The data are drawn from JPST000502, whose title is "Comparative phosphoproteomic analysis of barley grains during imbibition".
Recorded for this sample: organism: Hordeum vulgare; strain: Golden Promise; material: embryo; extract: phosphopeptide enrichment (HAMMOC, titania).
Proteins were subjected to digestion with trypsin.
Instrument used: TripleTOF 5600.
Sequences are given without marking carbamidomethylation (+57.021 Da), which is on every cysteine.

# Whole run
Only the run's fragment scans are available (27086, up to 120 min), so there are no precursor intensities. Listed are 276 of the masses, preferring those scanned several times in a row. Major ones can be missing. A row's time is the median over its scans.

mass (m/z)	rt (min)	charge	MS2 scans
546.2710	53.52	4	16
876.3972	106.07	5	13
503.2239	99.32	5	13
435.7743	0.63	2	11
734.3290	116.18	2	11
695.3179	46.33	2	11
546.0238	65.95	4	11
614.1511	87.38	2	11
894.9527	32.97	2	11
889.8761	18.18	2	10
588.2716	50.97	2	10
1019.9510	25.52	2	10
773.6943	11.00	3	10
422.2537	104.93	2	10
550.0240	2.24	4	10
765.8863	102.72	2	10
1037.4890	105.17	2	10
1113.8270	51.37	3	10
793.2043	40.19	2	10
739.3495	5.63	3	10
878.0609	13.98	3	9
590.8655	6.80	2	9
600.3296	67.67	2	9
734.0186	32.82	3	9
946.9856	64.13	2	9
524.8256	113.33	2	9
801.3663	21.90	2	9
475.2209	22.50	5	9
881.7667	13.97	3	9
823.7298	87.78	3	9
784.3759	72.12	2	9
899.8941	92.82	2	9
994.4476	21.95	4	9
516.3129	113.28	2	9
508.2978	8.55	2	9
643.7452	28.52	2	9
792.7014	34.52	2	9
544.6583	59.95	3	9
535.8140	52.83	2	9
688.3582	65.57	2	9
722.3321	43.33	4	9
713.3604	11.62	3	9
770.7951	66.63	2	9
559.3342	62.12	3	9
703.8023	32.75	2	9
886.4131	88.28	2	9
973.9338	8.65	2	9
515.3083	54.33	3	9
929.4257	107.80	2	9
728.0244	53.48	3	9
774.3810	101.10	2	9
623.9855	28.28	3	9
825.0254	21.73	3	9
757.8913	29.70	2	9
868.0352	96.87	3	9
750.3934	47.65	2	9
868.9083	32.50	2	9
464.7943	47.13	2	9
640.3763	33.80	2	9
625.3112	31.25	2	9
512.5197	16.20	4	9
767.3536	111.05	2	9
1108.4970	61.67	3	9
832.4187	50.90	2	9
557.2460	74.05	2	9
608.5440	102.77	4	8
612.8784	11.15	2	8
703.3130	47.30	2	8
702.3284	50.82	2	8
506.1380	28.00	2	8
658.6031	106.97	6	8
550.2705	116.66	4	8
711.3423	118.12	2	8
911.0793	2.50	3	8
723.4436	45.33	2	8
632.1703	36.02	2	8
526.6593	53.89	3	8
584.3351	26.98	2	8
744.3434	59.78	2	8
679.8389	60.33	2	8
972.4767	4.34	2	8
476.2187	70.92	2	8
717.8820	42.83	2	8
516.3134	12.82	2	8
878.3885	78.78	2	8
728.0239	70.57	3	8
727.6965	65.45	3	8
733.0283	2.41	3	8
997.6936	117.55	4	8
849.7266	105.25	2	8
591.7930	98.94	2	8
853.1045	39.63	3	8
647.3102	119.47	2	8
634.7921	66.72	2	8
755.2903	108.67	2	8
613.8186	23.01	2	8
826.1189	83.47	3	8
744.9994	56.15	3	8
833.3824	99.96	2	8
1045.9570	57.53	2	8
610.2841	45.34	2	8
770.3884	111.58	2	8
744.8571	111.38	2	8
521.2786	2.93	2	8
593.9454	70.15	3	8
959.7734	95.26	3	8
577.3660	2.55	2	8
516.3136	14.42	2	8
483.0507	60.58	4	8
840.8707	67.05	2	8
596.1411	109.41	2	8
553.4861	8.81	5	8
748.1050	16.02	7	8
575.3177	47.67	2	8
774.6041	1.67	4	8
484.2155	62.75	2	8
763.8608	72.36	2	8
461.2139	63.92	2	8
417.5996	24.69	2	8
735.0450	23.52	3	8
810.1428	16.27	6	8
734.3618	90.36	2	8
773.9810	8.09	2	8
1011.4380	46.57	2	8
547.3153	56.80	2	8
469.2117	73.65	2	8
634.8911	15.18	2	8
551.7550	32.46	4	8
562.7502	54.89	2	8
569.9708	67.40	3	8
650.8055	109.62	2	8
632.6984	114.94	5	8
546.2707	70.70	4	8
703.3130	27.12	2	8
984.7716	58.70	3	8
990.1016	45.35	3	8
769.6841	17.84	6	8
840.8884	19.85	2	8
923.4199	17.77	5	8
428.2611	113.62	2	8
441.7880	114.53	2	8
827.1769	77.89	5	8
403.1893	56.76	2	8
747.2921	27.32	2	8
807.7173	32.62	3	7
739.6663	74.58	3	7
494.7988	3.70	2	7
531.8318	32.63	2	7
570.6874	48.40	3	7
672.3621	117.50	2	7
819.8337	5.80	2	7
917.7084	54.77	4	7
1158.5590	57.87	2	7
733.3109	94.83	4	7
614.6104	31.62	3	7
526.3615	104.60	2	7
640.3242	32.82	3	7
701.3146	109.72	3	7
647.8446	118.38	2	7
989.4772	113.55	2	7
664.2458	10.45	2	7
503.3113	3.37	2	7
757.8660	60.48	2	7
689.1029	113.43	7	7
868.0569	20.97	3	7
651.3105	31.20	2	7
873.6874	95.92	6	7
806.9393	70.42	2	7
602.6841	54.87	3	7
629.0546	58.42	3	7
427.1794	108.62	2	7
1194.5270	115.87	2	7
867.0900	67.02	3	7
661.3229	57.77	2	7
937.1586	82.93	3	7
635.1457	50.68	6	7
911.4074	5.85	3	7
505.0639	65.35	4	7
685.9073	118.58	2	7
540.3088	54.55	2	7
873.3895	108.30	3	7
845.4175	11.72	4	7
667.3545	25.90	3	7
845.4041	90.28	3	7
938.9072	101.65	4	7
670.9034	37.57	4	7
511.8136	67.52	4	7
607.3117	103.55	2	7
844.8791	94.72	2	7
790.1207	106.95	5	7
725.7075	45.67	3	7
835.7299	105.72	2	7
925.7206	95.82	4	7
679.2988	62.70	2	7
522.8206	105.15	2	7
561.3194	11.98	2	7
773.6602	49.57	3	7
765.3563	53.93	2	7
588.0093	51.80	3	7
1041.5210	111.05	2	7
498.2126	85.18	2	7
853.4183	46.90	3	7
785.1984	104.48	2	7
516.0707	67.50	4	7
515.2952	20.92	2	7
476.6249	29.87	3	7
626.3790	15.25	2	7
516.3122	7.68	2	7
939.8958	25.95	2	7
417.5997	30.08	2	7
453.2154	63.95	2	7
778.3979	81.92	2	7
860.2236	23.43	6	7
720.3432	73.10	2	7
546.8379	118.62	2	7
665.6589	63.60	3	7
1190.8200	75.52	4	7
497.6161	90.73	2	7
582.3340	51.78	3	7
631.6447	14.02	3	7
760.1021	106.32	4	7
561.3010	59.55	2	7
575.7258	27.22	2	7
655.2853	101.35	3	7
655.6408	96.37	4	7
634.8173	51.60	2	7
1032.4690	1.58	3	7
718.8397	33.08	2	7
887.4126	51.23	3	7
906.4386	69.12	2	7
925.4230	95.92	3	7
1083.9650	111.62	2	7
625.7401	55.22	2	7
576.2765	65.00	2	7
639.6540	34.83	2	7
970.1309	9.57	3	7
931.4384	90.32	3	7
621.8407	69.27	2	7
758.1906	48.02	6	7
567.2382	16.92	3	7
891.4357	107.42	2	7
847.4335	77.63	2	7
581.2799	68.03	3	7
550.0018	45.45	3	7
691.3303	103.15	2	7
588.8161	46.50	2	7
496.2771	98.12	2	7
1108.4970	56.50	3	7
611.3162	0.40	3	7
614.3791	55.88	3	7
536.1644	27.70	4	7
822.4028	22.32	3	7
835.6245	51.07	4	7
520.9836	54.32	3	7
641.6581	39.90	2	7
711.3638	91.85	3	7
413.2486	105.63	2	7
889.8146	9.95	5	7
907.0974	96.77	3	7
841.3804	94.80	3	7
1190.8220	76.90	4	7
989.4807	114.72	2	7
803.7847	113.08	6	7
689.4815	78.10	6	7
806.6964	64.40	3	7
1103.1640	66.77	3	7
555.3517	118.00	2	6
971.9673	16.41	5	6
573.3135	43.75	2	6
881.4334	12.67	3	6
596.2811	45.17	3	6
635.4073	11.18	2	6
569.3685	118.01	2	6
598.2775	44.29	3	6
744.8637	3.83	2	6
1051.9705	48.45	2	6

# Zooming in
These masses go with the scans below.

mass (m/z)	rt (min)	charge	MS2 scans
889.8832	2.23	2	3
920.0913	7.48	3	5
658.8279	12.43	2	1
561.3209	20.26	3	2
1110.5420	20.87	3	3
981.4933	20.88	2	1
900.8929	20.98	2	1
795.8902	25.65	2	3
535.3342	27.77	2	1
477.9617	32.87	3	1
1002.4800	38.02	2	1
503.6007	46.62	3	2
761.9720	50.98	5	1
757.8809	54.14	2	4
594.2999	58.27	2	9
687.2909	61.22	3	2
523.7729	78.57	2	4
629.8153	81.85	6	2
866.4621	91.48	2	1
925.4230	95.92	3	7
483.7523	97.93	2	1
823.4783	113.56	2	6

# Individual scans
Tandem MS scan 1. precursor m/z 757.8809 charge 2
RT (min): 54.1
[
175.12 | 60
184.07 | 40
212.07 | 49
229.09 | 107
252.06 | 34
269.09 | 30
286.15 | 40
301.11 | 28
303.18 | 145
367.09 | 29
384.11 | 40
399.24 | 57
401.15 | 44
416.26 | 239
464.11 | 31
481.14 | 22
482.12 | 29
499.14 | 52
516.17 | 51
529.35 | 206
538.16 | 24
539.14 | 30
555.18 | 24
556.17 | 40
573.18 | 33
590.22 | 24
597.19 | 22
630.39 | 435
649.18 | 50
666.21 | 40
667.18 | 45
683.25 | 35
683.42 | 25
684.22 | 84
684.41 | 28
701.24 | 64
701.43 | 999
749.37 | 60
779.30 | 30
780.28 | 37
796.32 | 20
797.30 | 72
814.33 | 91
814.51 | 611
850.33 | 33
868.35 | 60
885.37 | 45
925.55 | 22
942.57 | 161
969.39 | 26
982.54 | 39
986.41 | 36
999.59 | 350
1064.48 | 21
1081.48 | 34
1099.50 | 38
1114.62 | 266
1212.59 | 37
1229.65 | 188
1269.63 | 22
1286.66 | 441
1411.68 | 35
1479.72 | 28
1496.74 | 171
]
Top hit: NNGDDGQIATLLQR
Match confidence: 0.99
Other possibilities: none close
Fragment annotation: 175.12 -> y1 | 212.07 -> b2-NH3 | 229.09 -> b2 | 269.09 -> b3-NH3 | 286.15 -> y2-NH3 | 301.11 -> internal DGQ | 303.18 -> y2 | 384.11 -> b4-NH3 | 399.24 -> y7-NH3²⁺ | 401.15 -> b4 | 416.26 -> y3 | 499.14 -> b5-NH3 | 516.17 -> b5 | 529.35 -> y4 | 555.18 -> b6-H2O | 556.17 -> b6-NH3 | 573.18 -> b6 | 630.39 -> y5 | 683.42 -> y6-H2O | 684.22 -> b7-NH3 | 684.41 -> y6-NH3 | 701.24 -> b7 | 701.43 -> y6 | 749.37 -> precursor-NH3²⁺ | 796.32 -> b8-H2O | 797.30 -> b8-NH3 | 814.33 -> b8 | 814.51 -> y7 | 868.35 -> b9-NH3 | 885.37 -> b9 | 925.55 -> y8-NH3 | 942.57 -> y8 | 969.39 -> b10-NH3 | 986.41 -> b10 | 999.59 -> y9 | 1081.48 -> b11-H2O | 1099.50 -> b11 | 1114.62 -> y10 | 1212.59 -> b12 | 1229.65 -> y11 | 1269.63 -> y12-NH3 | 1286.66 -> y12

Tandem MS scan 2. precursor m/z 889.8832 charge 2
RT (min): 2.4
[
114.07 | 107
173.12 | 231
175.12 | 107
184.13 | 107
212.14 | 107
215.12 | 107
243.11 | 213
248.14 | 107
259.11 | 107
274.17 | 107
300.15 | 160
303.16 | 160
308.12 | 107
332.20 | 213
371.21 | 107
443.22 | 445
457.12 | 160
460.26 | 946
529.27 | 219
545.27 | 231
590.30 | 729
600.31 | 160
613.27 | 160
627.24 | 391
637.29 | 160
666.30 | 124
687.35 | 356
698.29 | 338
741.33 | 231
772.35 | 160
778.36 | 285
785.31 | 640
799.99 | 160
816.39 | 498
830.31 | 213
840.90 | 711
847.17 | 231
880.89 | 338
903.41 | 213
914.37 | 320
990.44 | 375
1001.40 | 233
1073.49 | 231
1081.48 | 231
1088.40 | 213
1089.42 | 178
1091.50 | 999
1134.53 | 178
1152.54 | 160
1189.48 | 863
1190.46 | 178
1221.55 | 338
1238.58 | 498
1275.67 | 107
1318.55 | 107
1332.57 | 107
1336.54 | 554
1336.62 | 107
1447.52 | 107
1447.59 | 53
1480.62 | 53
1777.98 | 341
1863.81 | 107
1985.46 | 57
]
Top hit: SLNQFTSSESAS[+79.9663]PSTR
Match confidence: 0.90
Other possibilities: SLNQFTSSESASPS[+79.9663]TR - 0.05
The peaks do not settle the modification site.
Fragment annotation under the best match: 215.12 -> internal NQ-CO | 243.11 -> internal NQ | 443.22 -> b4 | 460.26 -> y4 | 529.27 -> y5-H3PO4 | 590.30 -> b5 | 600.31 -> y6-H3PO4 | 627.24 -> y5 | 687.35 -> y7-H3PO4 | 698.29 -> y6 | 778.36 -> b7 | 785.31 -> y7 | 816.39 -> y8-H3PO4 | 840.90 -> precursor-H3PO4²⁺ | 880.89 -> precursor-H2O²⁺ | 903.41 -> y9-H3PO4 | 914.37 -> y8 | 990.44 -> y10-H3PO4 | 1001.40 -> y9 | 1081.48 -> b10 | 1091.50 -> y11-H3PO4 | 1189.48 -> y11 | 1221.55 -> b12-H3PO4 | 1238.58 -> y12-H3PO4 | 1318.55 -> y12-H2O | 1336.54 -> y12 | 1447.59 -> y13-NH3

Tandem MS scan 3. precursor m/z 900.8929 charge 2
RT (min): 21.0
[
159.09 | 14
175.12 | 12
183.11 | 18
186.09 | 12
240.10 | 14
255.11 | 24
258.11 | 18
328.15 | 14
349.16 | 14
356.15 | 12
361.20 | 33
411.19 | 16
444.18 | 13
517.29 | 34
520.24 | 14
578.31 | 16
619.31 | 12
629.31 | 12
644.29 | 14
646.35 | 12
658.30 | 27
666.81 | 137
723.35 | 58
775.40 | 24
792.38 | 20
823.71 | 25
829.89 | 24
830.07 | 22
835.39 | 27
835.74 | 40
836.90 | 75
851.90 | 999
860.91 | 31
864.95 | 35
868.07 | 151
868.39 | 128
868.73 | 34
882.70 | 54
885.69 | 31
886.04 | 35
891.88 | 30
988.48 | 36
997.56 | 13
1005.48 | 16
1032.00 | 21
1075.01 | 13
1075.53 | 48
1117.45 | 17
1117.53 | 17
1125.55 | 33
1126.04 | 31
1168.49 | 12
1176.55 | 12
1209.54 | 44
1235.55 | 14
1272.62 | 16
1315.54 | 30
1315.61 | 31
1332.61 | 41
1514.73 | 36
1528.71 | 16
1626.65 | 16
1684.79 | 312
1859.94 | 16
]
Top hit: TSS[+79.9663]LPTETEEERWR
Match confidence: 0.65
Other possibilities: T[+79.9663]SSLPTETEEERWR - 0.15; TS[+79.9663]SLPTETEEERWR - 0.15
The peaks do not settle the modification site.
Fragment annotation under the best match: 159.09 -> Imm-W | 175.12 -> y1 | 258.11 -> b3-H3PO4 | 328.15 -> internal PTE | 361.20 -> y2 | 517.29 -> y3 | 629.31 -> y4-NH3 | 646.35 -> y4 | 658.30 -> y10-NH3²⁺ | 666.81 -> y10²⁺ | 723.35 -> y11²⁺ | 775.40 -> y5 | 851.90 -> precursor-H3PO4²⁺ | 891.88 -> precursor-H2O²⁺ | 1005.48 -> y7 | 1235.55 -> y9 | 1315.61 -> y10-NH3 | 1332.61 -> y10 | 1514.73 -> y12-H3PO4 | 1528.71 -> b13-H3PO4 | 1626.65 -> b13

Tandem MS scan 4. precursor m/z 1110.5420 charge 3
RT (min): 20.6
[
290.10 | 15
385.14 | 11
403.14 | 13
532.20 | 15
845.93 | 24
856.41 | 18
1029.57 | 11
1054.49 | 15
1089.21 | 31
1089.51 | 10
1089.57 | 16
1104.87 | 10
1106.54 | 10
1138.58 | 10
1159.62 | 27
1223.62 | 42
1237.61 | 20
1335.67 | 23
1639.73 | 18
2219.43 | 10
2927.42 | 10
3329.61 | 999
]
Top hit: [+42.0106]-ASSDEKPVPTPASTGGDGGPAGKPTTTSTM[+15.9949]LLDK
Match confidence: 0.60
Other possibilities: none close
Fragment annotation: 385.14 -> b4-H2O | 403.14 -> b4 | 532.20 -> b5 | 845.93 -> y17²⁺ | 856.41 -> b8 | 1054.49 -> b10 | 1089.21 -> precursor-CH4SO³⁺ | 1104.87 -> precursor-NH3³⁺ | 1138.58 -> y24²⁺ | 1159.62 -> y11-CH4SO | 1223.62 -> y11 | 1237.61 -> y26²⁺ | 1335.67 -> y28²⁺ | 1639.73 -> b17 | 2927.42 -> y30 | 3329.61 -> precursor

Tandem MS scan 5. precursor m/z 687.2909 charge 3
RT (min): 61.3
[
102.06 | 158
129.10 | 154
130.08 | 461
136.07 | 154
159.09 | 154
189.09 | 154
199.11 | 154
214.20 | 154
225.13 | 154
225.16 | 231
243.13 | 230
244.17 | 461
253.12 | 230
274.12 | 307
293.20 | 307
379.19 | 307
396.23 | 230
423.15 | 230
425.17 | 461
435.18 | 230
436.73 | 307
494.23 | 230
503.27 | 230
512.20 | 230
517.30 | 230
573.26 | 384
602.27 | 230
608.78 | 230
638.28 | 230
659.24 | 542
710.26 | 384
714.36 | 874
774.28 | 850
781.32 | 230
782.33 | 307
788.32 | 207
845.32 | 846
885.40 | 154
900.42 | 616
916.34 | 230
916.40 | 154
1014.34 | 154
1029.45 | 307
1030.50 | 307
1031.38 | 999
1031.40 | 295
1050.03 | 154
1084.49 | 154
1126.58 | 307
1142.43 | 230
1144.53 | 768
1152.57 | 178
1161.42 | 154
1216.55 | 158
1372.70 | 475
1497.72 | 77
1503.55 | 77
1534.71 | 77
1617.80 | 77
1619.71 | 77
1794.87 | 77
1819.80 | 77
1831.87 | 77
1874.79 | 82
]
Top hit: KIELDDWEDAADM[+15.9949]ST[+79.9663]PK
Match confidence: 0.80
Other possibilities: KIELDDWEDAADM[+15.9949]S[+79.9663]TPK - 0.20
The peaks do not settle the modification site.
Fragment annotation under the best match: 225.16 -> b2-NH3 | 244.17 -> y2 | 423.15 -> y7²⁺ | 512.20 -> y4 | 659.24 -> y5 | 714.36 -> b6 | 774.28 -> y6 | 845.32 -> y7 | 916.34 -> y8 | 1014.34 -> y9-NH3 | 1031.38 -> y9 | 1144.53 -> b9

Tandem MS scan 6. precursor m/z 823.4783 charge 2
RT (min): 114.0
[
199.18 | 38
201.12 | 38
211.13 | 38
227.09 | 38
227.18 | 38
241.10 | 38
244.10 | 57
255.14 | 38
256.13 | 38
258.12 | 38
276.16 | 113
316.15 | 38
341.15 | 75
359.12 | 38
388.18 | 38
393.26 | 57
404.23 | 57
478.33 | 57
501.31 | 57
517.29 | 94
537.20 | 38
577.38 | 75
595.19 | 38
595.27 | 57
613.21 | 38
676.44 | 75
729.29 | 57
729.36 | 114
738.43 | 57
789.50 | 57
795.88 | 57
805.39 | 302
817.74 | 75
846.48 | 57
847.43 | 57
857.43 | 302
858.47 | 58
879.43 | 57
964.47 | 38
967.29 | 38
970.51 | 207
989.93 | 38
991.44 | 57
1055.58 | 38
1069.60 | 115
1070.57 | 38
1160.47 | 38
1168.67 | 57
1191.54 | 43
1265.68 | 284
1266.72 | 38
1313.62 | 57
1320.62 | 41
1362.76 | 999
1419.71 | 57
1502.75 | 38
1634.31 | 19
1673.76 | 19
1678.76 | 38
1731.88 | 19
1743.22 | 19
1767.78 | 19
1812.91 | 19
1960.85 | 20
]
Top hit: GLLPPVVLPQDLQEK
Match confidence: 0.99
Other possibilities: none close
Fragment annotation: 244.10 -> internal QD | 276.16 -> y2 | 341.15 -> internal PQD | 517.29 -> y4 | 577.38 -> b6 | 676.44 -> b7 | 738.43 -> y13²⁺ | 857.43 -> y7 | 970.51 -> y8 | 1069.60 -> y9 | 1168.67 -> y10 | 1362.76 -> y12

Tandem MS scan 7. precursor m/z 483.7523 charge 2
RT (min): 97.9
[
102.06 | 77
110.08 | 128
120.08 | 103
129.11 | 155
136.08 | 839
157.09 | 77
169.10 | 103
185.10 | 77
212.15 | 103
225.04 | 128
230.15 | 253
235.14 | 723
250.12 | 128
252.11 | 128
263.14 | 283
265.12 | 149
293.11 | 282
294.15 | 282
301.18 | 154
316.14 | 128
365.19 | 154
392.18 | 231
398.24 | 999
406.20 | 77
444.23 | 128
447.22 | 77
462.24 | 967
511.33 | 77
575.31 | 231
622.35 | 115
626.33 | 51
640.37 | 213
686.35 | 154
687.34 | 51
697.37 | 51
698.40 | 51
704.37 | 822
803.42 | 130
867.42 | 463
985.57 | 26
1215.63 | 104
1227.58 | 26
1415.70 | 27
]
Top hit: VYEIPAM[+15.9949]K
Match confidence: 0.99
Other possibilities: none close
Fragment annotation: 102.06 -> Imm-E | 136.08 -> Imm-Y | 169.10 -> internal PA | 235.14 -> a2 | 263.14 -> b2 | 265.12 -> internal YE-CO | 293.11 -> internal YE | 294.15 -> y2 | 365.19 -> y3 | 392.18 -> b3 | 398.24 -> y4-CH4SO | 462.24 -> y4 | 575.31 -> y5 | 640.37 -> y6-CH4SO | 686.35 -> y6-H2O | 687.34 -> y6-NH3 | 704.37 -> y6 | 867.42 -> y7

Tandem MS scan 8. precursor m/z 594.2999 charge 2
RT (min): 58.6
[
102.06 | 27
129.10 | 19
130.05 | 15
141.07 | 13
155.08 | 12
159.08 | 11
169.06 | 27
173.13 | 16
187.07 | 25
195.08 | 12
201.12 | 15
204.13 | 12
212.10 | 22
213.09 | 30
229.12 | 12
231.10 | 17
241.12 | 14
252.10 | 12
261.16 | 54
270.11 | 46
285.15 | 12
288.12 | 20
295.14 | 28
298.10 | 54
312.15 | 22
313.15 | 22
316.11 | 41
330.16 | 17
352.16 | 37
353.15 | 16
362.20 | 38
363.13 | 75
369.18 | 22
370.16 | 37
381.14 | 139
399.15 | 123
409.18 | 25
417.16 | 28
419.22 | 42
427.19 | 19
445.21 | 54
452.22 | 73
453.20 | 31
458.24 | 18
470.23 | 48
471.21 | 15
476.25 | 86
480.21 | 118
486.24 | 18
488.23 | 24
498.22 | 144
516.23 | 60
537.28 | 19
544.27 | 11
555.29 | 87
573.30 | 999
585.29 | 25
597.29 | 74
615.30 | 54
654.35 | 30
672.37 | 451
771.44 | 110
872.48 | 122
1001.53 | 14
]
Top hit: EGETVVPGGTGGK
Match confidence: 0.99
Other possibilities: none close
Fragment annotation: 102.06 -> a1 | 129.10 -> y1-H2O | 155.08 -> internal PG | 159.08 -> a2 | 169.06 -> b2-H2O | 173.13 -> internal TV-CO | 187.07 -> b2 | 201.12 -> internal TV | 204.13 -> y2 | 212.10 -> internal PGG | 213.09 -> internal ET-H2O | 231.10 -> internal ET | 261.16 -> y3 | 288.12 -> a3 | 298.10 -> b3-H2O | 313.15 -> internal PGGT | 316.11 -> b3 | 362.20 -> y4 | 399.15 -> b4-H2O | 417.16 -> b4 | 419.22 -> y5 | 427.19 -> internal PGGTGG | 458.24 -> y6-H2O | 476.25 -> y6 | 488.23 -> a5 | 498.22 -> b5-H2O | 516.23 -> b5 | 555.29 -> y7-H2O | 573.30 -> y7 | 585.29 -> precursor-H2O²⁺ | 597.29 -> b6-H2O | 615.30 -> b6 | 654.35 -> y8-H2O | 672.37 -> y8 | 771.44 -> y9 | 872.48 -> y10 | 1001.53 -> y11

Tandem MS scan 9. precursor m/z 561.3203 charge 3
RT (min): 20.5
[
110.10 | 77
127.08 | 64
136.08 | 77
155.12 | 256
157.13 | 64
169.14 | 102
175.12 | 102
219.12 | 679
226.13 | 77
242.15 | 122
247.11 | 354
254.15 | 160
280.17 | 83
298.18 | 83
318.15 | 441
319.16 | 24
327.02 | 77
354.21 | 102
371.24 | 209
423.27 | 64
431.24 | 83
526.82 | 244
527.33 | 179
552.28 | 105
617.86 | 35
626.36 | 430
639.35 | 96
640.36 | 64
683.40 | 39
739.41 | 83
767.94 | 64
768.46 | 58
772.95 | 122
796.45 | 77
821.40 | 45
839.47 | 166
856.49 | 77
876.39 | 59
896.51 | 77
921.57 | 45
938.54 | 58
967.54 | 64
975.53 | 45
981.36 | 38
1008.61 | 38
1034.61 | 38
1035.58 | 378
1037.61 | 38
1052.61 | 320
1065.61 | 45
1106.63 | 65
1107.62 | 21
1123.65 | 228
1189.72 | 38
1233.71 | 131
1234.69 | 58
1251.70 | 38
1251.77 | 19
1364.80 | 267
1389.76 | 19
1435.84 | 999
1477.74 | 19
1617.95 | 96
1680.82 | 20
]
Top hit: M[+15.9949]VALQAPVTVERPVR
Match confidence: 0.99
Other possibilities: none close
Fragment annotation: 175.12 -> y1 | 219.12 -> a2 | 247.11 -> b2 | 254.15 -> b3-CH4SO | 280.17 -> internal PVT-H2O | 298.18 -> internal PVT | 318.15 -> b3 | 354.21 -> y3-NH3 | 371.24 -> y3 | 431.24 -> b4 | 526.82 -> y9²⁺ | 527.33 -> y4 | 617.86 -> y11-NH3²⁺ | 626.36 -> y11²⁺ | 639.35 -> y5-NH3 | 767.94 -> y14²⁺ | 839.47 -> y7-NH3 | 856.49 -> y7 | 938.54 -> y8-NH3 | 1034.61 -> y9-H2O | 1035.58 -> y9-NH3 | 1052.61 -> y9 | 1106.63 -> y10-NH3 | 1123.65 -> y10 | 1233.71 -> y11-H2O | 1234.69 -> y11-NH3 | 1251.70 -> y11 | 1364.80 -> y12 | 1435.84 -> y13

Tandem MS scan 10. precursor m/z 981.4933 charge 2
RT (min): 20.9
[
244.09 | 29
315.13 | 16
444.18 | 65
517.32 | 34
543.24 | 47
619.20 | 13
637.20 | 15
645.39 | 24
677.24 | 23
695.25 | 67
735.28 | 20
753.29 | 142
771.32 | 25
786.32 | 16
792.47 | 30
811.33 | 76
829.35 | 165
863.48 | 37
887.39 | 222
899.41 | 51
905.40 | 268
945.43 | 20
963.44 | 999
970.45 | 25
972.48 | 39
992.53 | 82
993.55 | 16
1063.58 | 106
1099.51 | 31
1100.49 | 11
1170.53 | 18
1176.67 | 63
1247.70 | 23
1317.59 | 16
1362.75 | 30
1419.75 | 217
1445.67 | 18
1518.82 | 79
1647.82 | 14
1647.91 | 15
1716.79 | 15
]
Top hit: NEAEVGDALAEAFQTGLVK
Match confidence: 0.99
Other possibilities: none close
Fragment annotation: 244.09 -> b2 | 315.13 -> b3 | 444.18 -> b4 | 517.32 -> y5 | 543.24 -> b5 | 645.39 -> y6 | 786.32 -> b8 | 792.47 -> y7 | 899.41 -> b9 | 970.45 -> b10 | 972.48 -> precursor-H2O²⁺ | 992.53 -> y9 | 1063.58 -> y10 | 1099.51 -> b11 | 1170.53 -> b12 | 1176.67 -> y11 | 1247.70 -> y12 | 1317.59 -> b13 | 1362.75 -> y13 | 1419.75 -> y14 | 1445.67 -> b14 | 1518.82 -> y15 | 1716.79 -> b17

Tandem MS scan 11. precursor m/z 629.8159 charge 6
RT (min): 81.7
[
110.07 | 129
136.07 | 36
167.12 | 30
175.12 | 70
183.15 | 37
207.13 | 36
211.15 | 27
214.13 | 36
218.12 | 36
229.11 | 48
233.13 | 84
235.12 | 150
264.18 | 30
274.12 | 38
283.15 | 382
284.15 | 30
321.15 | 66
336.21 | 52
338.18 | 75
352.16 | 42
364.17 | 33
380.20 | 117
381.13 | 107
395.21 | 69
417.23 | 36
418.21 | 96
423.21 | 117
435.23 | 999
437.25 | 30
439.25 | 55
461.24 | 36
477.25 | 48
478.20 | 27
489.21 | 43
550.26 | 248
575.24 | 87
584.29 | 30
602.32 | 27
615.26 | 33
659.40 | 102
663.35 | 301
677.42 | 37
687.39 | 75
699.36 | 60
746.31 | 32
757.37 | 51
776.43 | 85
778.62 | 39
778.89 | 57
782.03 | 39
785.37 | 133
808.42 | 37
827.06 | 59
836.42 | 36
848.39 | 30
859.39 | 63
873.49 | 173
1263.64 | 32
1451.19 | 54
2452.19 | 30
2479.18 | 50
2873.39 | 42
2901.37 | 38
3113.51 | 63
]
Top hit: RGS[+79.9663]PPPIPHENHMLPHLHVDHPPPMPLLDPYR
Match confidence: 0.90
Other possibilities: none close
Fragment annotation: 110.07 -> Imm-H | 136.07 -> Imm-Y | 175.12 -> y1 | 183.15 -> internal PI-CO | 207.13 -> internal PH-CO | 211.15 -> internal PI | 214.13 -> b2 | 218.12 -> y3²⁺ | 235.12 -> internal PH | 283.15 -> b3-H3PO4 | 321.15 -> y2-NH3 | 338.18 -> y2 | 352.16 -> internal HVD | 380.20 -> b4-H3PO4 | 381.13 -> b3 | 418.21 -> y3-NH3 | 423.21 -> internal PPPM | 435.23 -> y3 | 437.25 -> y7²⁺ | 477.25 -> b5-H3PO4 | 550.26 -> y4 | 575.24 -> b5 | 663.35 -> y5 | 687.39 -> b7-H3PO4 | 699.36 -> internal PHLHVD | 746.31 -> internal PHENHM | 776.43 -> y6 | 785.37 -> b7 | 827.06 -> b21³⁺ | 873.49 -> y7 | 1451.19 -> b25²⁺ | 2479.18 -> b21 | 2873.39 -> a25 | 2901.37 -> b25

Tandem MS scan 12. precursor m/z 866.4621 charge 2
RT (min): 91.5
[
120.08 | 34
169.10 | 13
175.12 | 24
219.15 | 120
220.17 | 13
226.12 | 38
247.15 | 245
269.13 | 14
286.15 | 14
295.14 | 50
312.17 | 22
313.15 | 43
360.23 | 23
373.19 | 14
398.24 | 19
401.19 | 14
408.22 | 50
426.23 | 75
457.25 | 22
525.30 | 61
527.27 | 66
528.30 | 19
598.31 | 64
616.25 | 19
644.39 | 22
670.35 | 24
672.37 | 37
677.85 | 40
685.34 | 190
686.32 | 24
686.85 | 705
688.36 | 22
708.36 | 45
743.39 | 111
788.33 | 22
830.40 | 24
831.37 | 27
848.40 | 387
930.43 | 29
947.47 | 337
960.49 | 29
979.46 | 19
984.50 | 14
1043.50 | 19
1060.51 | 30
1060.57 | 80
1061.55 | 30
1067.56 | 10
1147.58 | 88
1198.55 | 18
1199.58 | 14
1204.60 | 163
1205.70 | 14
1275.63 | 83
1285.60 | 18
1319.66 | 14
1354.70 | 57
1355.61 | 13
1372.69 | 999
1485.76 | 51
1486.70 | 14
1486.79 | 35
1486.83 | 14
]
Top hit: FVIPAGSIVYSANTHR
Match confidence: 0.99
Other possibilities: none close
Fragment annotation: 120.08 -> Imm-F | 169.10 -> internal PA | 175.12 -> y1 | 219.15 -> a2 | 226.12 -> internal PAG | 247.15 -> b2 | 312.17 -> y2 | 360.23 -> b3 | 426.23 -> internal PAGSI | 525.30 -> internal PAGSIV | 527.27 -> y4 | 598.31 -> y5 | 672.37 -> b7 | 677.85 -> y13-H2O²⁺ | 685.34 -> y6 | 686.85 -> y13²⁺ | 743.39 -> y14²⁺ | 830.40 -> y7-H2O | 831.37 -> y7-NH3 | 848.40 -> y7 | 930.43 -> y8-NH3 | 947.47 -> y8 | 1060.57 -> y9 | 1147.58 -> y10 | 1204.60 -> y11 | 1275.63 -> y12 | 1354.70 -> y13-H2O | 1372.69 -> y13 | 1485.76 -> y14

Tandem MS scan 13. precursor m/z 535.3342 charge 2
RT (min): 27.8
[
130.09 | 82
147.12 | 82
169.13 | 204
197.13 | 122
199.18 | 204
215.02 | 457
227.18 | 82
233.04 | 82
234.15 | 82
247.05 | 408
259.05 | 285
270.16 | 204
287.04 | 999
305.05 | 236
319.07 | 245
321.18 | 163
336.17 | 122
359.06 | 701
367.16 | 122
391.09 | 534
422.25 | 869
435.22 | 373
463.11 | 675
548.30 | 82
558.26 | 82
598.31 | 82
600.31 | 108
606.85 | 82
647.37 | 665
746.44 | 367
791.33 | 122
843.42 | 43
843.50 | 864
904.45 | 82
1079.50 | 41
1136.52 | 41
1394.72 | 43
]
Top hit: LLPVVINSSK
Match confidence: 0.99
Other possibilities: none close
Fragment annotation: 130.09 -> y1-NH3 | 199.18 -> a2 | 227.18 -> b2 | 234.15 -> y2 | 321.18 -> y3 | 422.25 -> y8²⁺ | 435.22 -> y4 | 548.30 -> y5 | 647.37 -> y6 | 746.44 -> y7 | 843.50 -> y8

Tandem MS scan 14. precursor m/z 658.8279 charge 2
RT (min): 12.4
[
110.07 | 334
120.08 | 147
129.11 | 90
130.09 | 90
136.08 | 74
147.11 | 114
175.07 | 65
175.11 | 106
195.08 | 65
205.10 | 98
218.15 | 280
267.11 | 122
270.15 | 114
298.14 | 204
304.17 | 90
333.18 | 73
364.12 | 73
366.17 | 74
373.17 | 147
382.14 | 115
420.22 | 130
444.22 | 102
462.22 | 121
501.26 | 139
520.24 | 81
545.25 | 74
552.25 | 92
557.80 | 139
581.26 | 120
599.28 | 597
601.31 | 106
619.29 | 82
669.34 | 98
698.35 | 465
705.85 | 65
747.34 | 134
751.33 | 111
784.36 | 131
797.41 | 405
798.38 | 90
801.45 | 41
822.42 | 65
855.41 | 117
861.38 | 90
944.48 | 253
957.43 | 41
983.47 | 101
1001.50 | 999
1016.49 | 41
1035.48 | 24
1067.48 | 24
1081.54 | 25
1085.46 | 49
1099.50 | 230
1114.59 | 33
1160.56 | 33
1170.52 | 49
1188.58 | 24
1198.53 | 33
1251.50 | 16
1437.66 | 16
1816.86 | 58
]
Top hit: DSIGFVVHEDAK
Match confidence: 0.99
Other possibilities: none close
Fragment annotation: 110.07 -> Imm-H | 120.08 -> Imm-F | 147.11 -> y1 | 205.10 -> internal GF | 218.15 -> y2 | 267.11 -> internal HE | 298.14 -> b3-H2O | 333.18 -> y3 | 364.12 -> internal HED-H2O | 366.17 -> internal VHE | 373.17 -> b4 | 382.14 -> internal HED | 462.22 -> y4 | 501.26 -> y9²⁺ | 520.24 -> b5 | 557.80 -> y10²⁺ | 581.26 -> y5-H2O | 599.28 -> y5 | 601.31 -> y11²⁺ | 698.35 -> y6 | 797.41 -> y7 | 944.48 -> y8 | 1001.50 -> y9 | 1099.50 -> b10 | 1114.59 -> y10 | 1170.52 -> b11

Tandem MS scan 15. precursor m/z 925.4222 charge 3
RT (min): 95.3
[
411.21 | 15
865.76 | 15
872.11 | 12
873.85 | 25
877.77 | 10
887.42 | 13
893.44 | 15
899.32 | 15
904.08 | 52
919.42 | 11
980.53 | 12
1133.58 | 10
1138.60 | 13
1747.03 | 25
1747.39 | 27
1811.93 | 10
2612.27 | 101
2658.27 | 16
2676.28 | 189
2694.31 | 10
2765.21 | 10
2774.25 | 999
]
Top hit: RNAS[+79.9663]TSSDM[+15.9949]SSLASQGTPSNSAPLRR
Match confidence: 0.30
Other possibilities: RNASTS[+79.9663]SDM[+15.9949]SSLASQGTPSNSAPLRR - 0.10; RNASTSS[+79.9663]DM[+15.9949]SSLASQGTPSNSAPLRR - 0.10; RNAST[+79.9663]SSDM[+15.9949]SSLASQGTPSNSAPLRR - 0.05
The peaks do not settle the modification site.
Fragment annotation under the best match: 411.21 -> b4-H3PO4 | 899.32 -> b8 | 919.42 -> precursor-H2O³⁺ | 980.53 -> y9-NH3 | 1138.60 -> y11-NH3 | 1811.93 -> y18-CH4SO | 2774.25 -> precursor

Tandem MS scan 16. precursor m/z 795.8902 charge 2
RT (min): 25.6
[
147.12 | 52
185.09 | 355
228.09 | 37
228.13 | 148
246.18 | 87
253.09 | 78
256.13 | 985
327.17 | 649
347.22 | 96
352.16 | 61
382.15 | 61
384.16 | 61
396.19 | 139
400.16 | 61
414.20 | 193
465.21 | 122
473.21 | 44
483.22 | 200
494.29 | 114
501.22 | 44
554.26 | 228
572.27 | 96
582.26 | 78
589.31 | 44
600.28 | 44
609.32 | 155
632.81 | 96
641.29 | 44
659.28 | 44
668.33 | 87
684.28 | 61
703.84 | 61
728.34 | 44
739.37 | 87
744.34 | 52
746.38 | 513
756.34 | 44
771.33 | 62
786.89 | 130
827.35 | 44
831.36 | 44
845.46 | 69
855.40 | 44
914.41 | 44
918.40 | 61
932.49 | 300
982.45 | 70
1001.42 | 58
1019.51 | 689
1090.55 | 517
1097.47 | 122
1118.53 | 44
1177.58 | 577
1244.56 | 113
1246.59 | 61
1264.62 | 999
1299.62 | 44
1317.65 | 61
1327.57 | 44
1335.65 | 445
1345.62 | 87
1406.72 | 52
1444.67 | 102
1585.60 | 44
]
Top hit: [+42.0106]-AAAASSASSVHDFTVK
Match confidence: 0.99
Other possibilities: none close
Fragment annotation: 185.09 -> b2 | 228.13 -> a3 | 246.18 -> y2 | 253.09 -> internal HD | 256.13 -> b3 | 327.17 -> b4 | 396.19 -> b5-H2O | 400.16 -> internal HDF | 414.20 -> b5 | 483.22 -> b6-H2O | 494.29 -> y4 | 501.22 -> b6 | 554.26 -> b7-H2O | 572.27 -> b7 | 589.31 -> y11²⁺ | 609.32 -> y5 | 632.81 -> y12²⁺ | 641.29 -> b8-H2O | 668.33 -> y13²⁺ | 703.84 -> y14²⁺ | 739.37 -> y15²⁺ | 746.38 -> y6 | 786.89 -> precursor-H2O²⁺ | 845.46 -> y7 | 932.49 -> y8 | 982.45 -> b11 | 1019.51 -> y9 | 1090.55 -> y10 | 1097.47 -> b12 | 1177.58 -> y11 | 1244.56 -> b13 | 1246.59 -> y12-H2O | 1264.62 -> y12 | 1317.65 -> y13-H2O | 1327.57 -> b14-H2O | 1335.65 -> y13 | 1345.62 -> b14 | 1406.72 -> y14 | 1444.67 -> b15

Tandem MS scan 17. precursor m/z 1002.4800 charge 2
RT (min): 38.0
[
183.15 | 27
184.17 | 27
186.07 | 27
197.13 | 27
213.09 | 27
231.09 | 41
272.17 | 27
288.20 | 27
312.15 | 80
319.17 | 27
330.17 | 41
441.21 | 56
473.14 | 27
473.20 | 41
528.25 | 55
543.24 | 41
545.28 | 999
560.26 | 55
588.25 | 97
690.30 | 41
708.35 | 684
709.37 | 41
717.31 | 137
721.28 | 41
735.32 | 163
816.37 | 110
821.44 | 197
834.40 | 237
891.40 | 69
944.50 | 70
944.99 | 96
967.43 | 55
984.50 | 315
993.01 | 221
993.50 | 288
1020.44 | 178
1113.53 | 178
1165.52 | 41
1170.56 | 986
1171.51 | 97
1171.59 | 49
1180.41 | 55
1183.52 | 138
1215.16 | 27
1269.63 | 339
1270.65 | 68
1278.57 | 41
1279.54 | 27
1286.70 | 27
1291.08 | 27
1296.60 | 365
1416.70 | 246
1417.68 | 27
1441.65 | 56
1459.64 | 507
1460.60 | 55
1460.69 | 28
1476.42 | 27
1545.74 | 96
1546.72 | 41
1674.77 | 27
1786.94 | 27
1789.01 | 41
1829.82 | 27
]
Top hit: DLTEEFVGEYIYPCLR
Match confidence: 0.90
Other possibilities: none close
Fragment annotation: 288.20 -> y2 | 312.15 -> b3-H2O | 330.17 -> b3 | 528.25 -> y4-NH3 | 545.28 -> y4 | 560.26 -> a5 | 588.25 -> b5 | 708.35 -> y5 | 717.31 -> b6-H2O | 735.32 -> b6 | 816.37 -> b7-H2O | 821.44 -> y6 | 834.40 -> b7 | 891.40 -> b8 | 984.50 -> y7 | 1020.44 -> b9 | 1113.53 -> y8 | 1165.52 -> b10-H2O | 1170.56 -> y9 | 1183.52 -> b10 | 1269.63 -> y10 | 1278.57 -> b11-H2O | 1296.60 -> b11 | 1416.70 -> y11 | 1441.65 -> b12-H2O | 1459.64 -> b12 | 1545.74 -> y12 | 1674.77 -> y13 | 1829.82 -> b15

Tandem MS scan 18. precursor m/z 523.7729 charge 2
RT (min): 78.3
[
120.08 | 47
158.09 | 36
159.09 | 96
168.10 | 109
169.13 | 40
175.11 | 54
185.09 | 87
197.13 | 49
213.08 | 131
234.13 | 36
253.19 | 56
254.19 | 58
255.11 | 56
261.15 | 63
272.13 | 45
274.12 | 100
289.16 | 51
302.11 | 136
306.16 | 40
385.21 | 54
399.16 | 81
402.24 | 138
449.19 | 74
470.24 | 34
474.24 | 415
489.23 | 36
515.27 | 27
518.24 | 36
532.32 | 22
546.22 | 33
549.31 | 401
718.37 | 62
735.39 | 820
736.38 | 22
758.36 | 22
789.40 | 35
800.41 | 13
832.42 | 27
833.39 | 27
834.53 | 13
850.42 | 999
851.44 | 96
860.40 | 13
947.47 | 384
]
Top hit: VPDWFLNR
Match confidence: 0.99
Other possibilities: none close
Fragment annotation: 159.09 -> Imm-W | 169.13 -> a2 | 197.13 -> b2 | 272.13 -> y2-NH3 | 274.12 -> internal DW-CO | 289.16 -> y2 | 302.11 -> internal DW | 399.16 -> internal PDW | 402.24 -> y3 | 474.24 -> y7²⁺ | 515.27 -> precursor-NH3²⁺ | 549.31 -> y4 | 718.37 -> y5-NH3 | 735.39 -> y5 | 832.42 -> y6-H2O | 833.39 -> y6-NH3 | 850.42 -> y6 | 947.47 -> y7

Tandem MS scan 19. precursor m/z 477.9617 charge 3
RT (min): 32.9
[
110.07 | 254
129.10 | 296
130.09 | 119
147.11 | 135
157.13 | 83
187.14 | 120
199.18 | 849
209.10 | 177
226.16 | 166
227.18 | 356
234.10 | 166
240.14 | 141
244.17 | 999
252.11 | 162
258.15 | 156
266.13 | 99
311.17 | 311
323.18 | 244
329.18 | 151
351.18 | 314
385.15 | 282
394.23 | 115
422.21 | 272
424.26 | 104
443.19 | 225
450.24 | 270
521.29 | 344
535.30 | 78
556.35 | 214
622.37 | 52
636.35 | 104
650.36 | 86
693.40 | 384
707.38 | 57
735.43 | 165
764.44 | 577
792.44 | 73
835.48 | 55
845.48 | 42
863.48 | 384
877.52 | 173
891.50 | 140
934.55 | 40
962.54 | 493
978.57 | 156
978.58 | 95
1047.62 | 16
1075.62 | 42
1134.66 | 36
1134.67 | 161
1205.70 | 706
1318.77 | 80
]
Top hit: LLAGVTIAHGGVVPK
Match confidence: 0.99
Other possibilities: none close
Fragment annotation: 110.07 -> Imm-H | 129.10 -> y1-H2O | 130.09 -> y1-NH3 | 147.11 -> y1 | 199.18 -> a2 | 209.10 -> internal AH | 226.16 -> y2-H2O | 227.18 -> b2 | 240.14 -> internal GVT-H2O | 244.17 -> y2 | 252.11 -> internal HGG | 258.15 -> internal GVT | 266.13 -> internal AHG | 329.18 -> internal AGVT | 351.18 -> internal HGGV | 556.35 -> y6 | 693.40 -> y7 | 764.44 -> y8 | 877.52 -> y9 | 978.57 -> y10 | 1134.66 -> y12 | 1205.70 -> y13 | 1318.77 -> y14

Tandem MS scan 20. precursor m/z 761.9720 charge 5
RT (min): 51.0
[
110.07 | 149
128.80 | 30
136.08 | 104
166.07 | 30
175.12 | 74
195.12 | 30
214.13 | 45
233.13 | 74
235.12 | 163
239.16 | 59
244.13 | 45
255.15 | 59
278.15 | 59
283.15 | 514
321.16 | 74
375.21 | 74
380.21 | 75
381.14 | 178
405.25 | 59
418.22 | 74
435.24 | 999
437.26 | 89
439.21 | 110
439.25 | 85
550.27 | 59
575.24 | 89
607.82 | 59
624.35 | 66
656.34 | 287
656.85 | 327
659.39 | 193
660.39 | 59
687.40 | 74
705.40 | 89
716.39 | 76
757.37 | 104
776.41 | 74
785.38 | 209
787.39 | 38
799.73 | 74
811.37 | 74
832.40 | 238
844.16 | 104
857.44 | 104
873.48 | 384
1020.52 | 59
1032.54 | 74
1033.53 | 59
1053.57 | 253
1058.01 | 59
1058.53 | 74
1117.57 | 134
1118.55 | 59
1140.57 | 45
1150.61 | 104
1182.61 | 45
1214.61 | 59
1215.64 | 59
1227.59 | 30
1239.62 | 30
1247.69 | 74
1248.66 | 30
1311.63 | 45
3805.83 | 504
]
Against scan 11, this peptide measures about 31.97 Da heavier. The peaks in common include that scan's b2, b5, b7, y1, y3, y4 and y7.
Top hit: RGS[+79.9663]PPPIPHENHM[+15.9949]LPHLHVDHPPPM[+15.9949]PLLDPYR
Match confidence: 0.90
Other possibilities: none close
Fragment annotation: 110.07 -> Imm-H | 136.08 -> Imm-Y | 175.12 -> y1 | 214.13 -> b2 | 235.12 -> internal PH | 283.15 -> b3-H3PO4 | 321.16 -> y2-NH3 | 380.21 -> b4-H3PO4 | 405.25 -> internal PPPI | 418.22 -> y3-NH3 | 435.24 -> y3 | 439.21 -> internal PPPM[+15.9949] | 550.27 -> y4 | 575.24 -> b5 | 607.82 -> y10²⁺ | 656.34 -> y11²⁺ | 687.40 -> b7-H3PO4 | 785.38 -> b7 | 832.40 -> b21³⁺ | 873.48 -> y7 | 1020.52 -> y8 | 1117.57 -> y9 | 1214.61 -> y10 | 1247.69 -> y11-CH4SO | 3805.83 -> precursor

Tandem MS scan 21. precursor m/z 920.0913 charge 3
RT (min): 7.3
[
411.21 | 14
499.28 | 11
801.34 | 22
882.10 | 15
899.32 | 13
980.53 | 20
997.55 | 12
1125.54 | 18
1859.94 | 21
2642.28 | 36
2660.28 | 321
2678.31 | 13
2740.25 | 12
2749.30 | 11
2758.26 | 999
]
Top hit: RNAS[+79.9663]TSSDMSSLASQGTPSNSAPLRR
Match confidence: 0.55
Other possibilities: none close
Fragment annotation: 411.21 -> b4-H3PO4 | 499.28 -> y9²⁺ | 801.34 -> b8-H3PO4 | 899.32 -> b8 | 980.53 -> y9-NH3 | 997.55 -> y9 | 1125.54 -> y22²⁺ | 1859.94 -> y18 | 2758.26 -> precursor

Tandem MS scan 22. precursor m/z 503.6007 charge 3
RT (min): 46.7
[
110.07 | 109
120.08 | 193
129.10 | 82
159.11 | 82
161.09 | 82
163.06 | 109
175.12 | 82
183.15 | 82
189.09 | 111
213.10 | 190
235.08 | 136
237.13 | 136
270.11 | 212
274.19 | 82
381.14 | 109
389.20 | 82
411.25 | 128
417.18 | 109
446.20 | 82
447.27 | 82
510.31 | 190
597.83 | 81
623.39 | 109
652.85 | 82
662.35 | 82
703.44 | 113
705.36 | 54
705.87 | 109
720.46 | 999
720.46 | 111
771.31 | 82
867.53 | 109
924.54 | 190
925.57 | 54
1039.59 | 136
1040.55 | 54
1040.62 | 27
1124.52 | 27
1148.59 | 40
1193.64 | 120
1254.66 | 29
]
Top hit: VSEGPDGFPLVHVR
Match confidence: 0.99
Other possibilities: none close
Fragment annotation: 110.07 -> Imm-H | 120.08 -> Imm-F | 159.11 -> a2 | 175.12 -> y1 | 237.13 -> internal VH | 274.19 -> y2 | 411.25 -> y3 | 417.18 -> internal PDGF | 510.31 -> y4 | 623.39 -> y5 | 652.85 -> y12-H2O²⁺ | 703.44 -> y6-NH3 | 705.36 -> y13²⁺ | 720.46 -> y6 | 867.53 -> y7 | 924.54 -> y8 | 1039.59 -> y9 | 1193.64 -> y11

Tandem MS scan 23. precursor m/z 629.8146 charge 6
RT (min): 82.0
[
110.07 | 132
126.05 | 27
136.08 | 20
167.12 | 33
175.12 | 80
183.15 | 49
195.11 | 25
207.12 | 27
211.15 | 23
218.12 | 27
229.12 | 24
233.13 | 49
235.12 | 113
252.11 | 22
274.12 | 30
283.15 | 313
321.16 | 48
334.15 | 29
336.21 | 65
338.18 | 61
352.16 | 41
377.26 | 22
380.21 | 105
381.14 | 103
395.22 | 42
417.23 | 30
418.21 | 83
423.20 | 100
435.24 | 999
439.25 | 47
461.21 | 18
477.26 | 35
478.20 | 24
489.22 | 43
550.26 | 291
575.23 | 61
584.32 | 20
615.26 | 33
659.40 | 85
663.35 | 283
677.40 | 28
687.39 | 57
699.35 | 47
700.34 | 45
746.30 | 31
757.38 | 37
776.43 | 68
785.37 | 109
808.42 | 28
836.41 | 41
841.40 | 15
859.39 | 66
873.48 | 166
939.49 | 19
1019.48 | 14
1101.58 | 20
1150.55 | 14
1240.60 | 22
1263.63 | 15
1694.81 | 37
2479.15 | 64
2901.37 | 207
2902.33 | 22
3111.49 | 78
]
Same precursor as scan 11 and at about the same time. Recurring here: scan 11's y1, y2, y3, y3²⁺, y4, y5, y6 and y7.
Top hit: RGS[+79.9663]PPPIPHENHMLPHLHVDHPPPMPLLDPYR
Match confidence: 0.90
Other possibilities: none close
Fragment annotation: 110.07 -> Imm-H | 136.08 -> Imm-Y | 167.12 -> internal PP-CO | 175.12 -> y1 | 195.11 -> internal PP | 218.12 -> y3²⁺ | 235.12 -> internal PH | 252.11 -> internal NH | 283.15 -> b3-H3PO4 | 321.16 -> y2-NH3 | 338.18 -> y2 | 352.16 -> internal HVD | 380.21 -> b4-H3PO4 | 381.14 -> b3 | 417.23 -> y3-H2O | 418.21 -> y3-NH3 | 423.20 -> internal PPPM | 435.24 -> y3 | 439.25 -> internal PLLD | 477.26 -> b5-H3PO4 | 478.20 -> internal PHEN | 489.22 -> internal HVDH | 550.26 -> y4 | 575.23 -> b5 | 663.35 -> y5 | 687.39 -> b7-H3PO4 | 746.30 -> internal PHENHM | 757.38 -> a7 | 776.43 -> y6 | 785.37 -> b7 | 873.48 -> y7 | 1019.48 -> b9 | 1101.58 -> y9 | 2479.15 -> b21 | 2901.37 -> b25 | 3111.49 -> b27

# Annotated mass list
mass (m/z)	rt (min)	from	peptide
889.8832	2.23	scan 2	SLNQFTSSESAS[+79.9663]PSTR (site uncertain)
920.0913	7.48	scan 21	RNAS[+79.9663]TSSDMSSLASQGTPSNSAPLRR (uncertain)
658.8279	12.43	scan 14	DSIGFVVHEDAK
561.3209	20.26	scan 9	M[+15.9949]VALQAPVTVERPVR
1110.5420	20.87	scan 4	[+42.0106]-ASSDEKPVPTPASTGGDGGPAGKPTTTSTM[+15.9949]LLDK (uncertain)
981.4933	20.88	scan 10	NEAEVGDALAEAFQTGLVK
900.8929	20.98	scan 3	TSS[+79.9663]LPTETEEERWR (site uncertain)
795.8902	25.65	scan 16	[+42.0106]-AAAASSASSVHDFTVK
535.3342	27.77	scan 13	LLPVVINSSK
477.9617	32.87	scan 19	LLAGVTIAHGGVVPK
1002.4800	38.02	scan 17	DLTEEFVGEYIYPCLR
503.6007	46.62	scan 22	VSEGPDGFPLVHVR
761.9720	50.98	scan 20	RGS[+79.9663]PPPIPHENHM[+15.9949]LPHLHVDHPPPM[+15.9949]PLLDPYR
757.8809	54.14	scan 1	NNGDDGQIATLLQR
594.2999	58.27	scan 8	EGETVVPGGTGGK
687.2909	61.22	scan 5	KIELDDWEDAADM[+15.9949]ST[+79.9663]PK (site uncertain)
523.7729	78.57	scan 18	VPDWFLNR
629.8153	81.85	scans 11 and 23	RGS[+79.9663]PPPIPHENHMLPHLHVDHPPPMPLLDPYR
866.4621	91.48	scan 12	FVIPAGSIVYSANTHR
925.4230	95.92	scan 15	RNAS[+79.9663]TSSDM[+15.9949]SSLASQGTPSNSAPLRR (only a guess)
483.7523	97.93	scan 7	VYEIPAM[+15.9949]K
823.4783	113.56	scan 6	GLLPPVVLPQDLQEK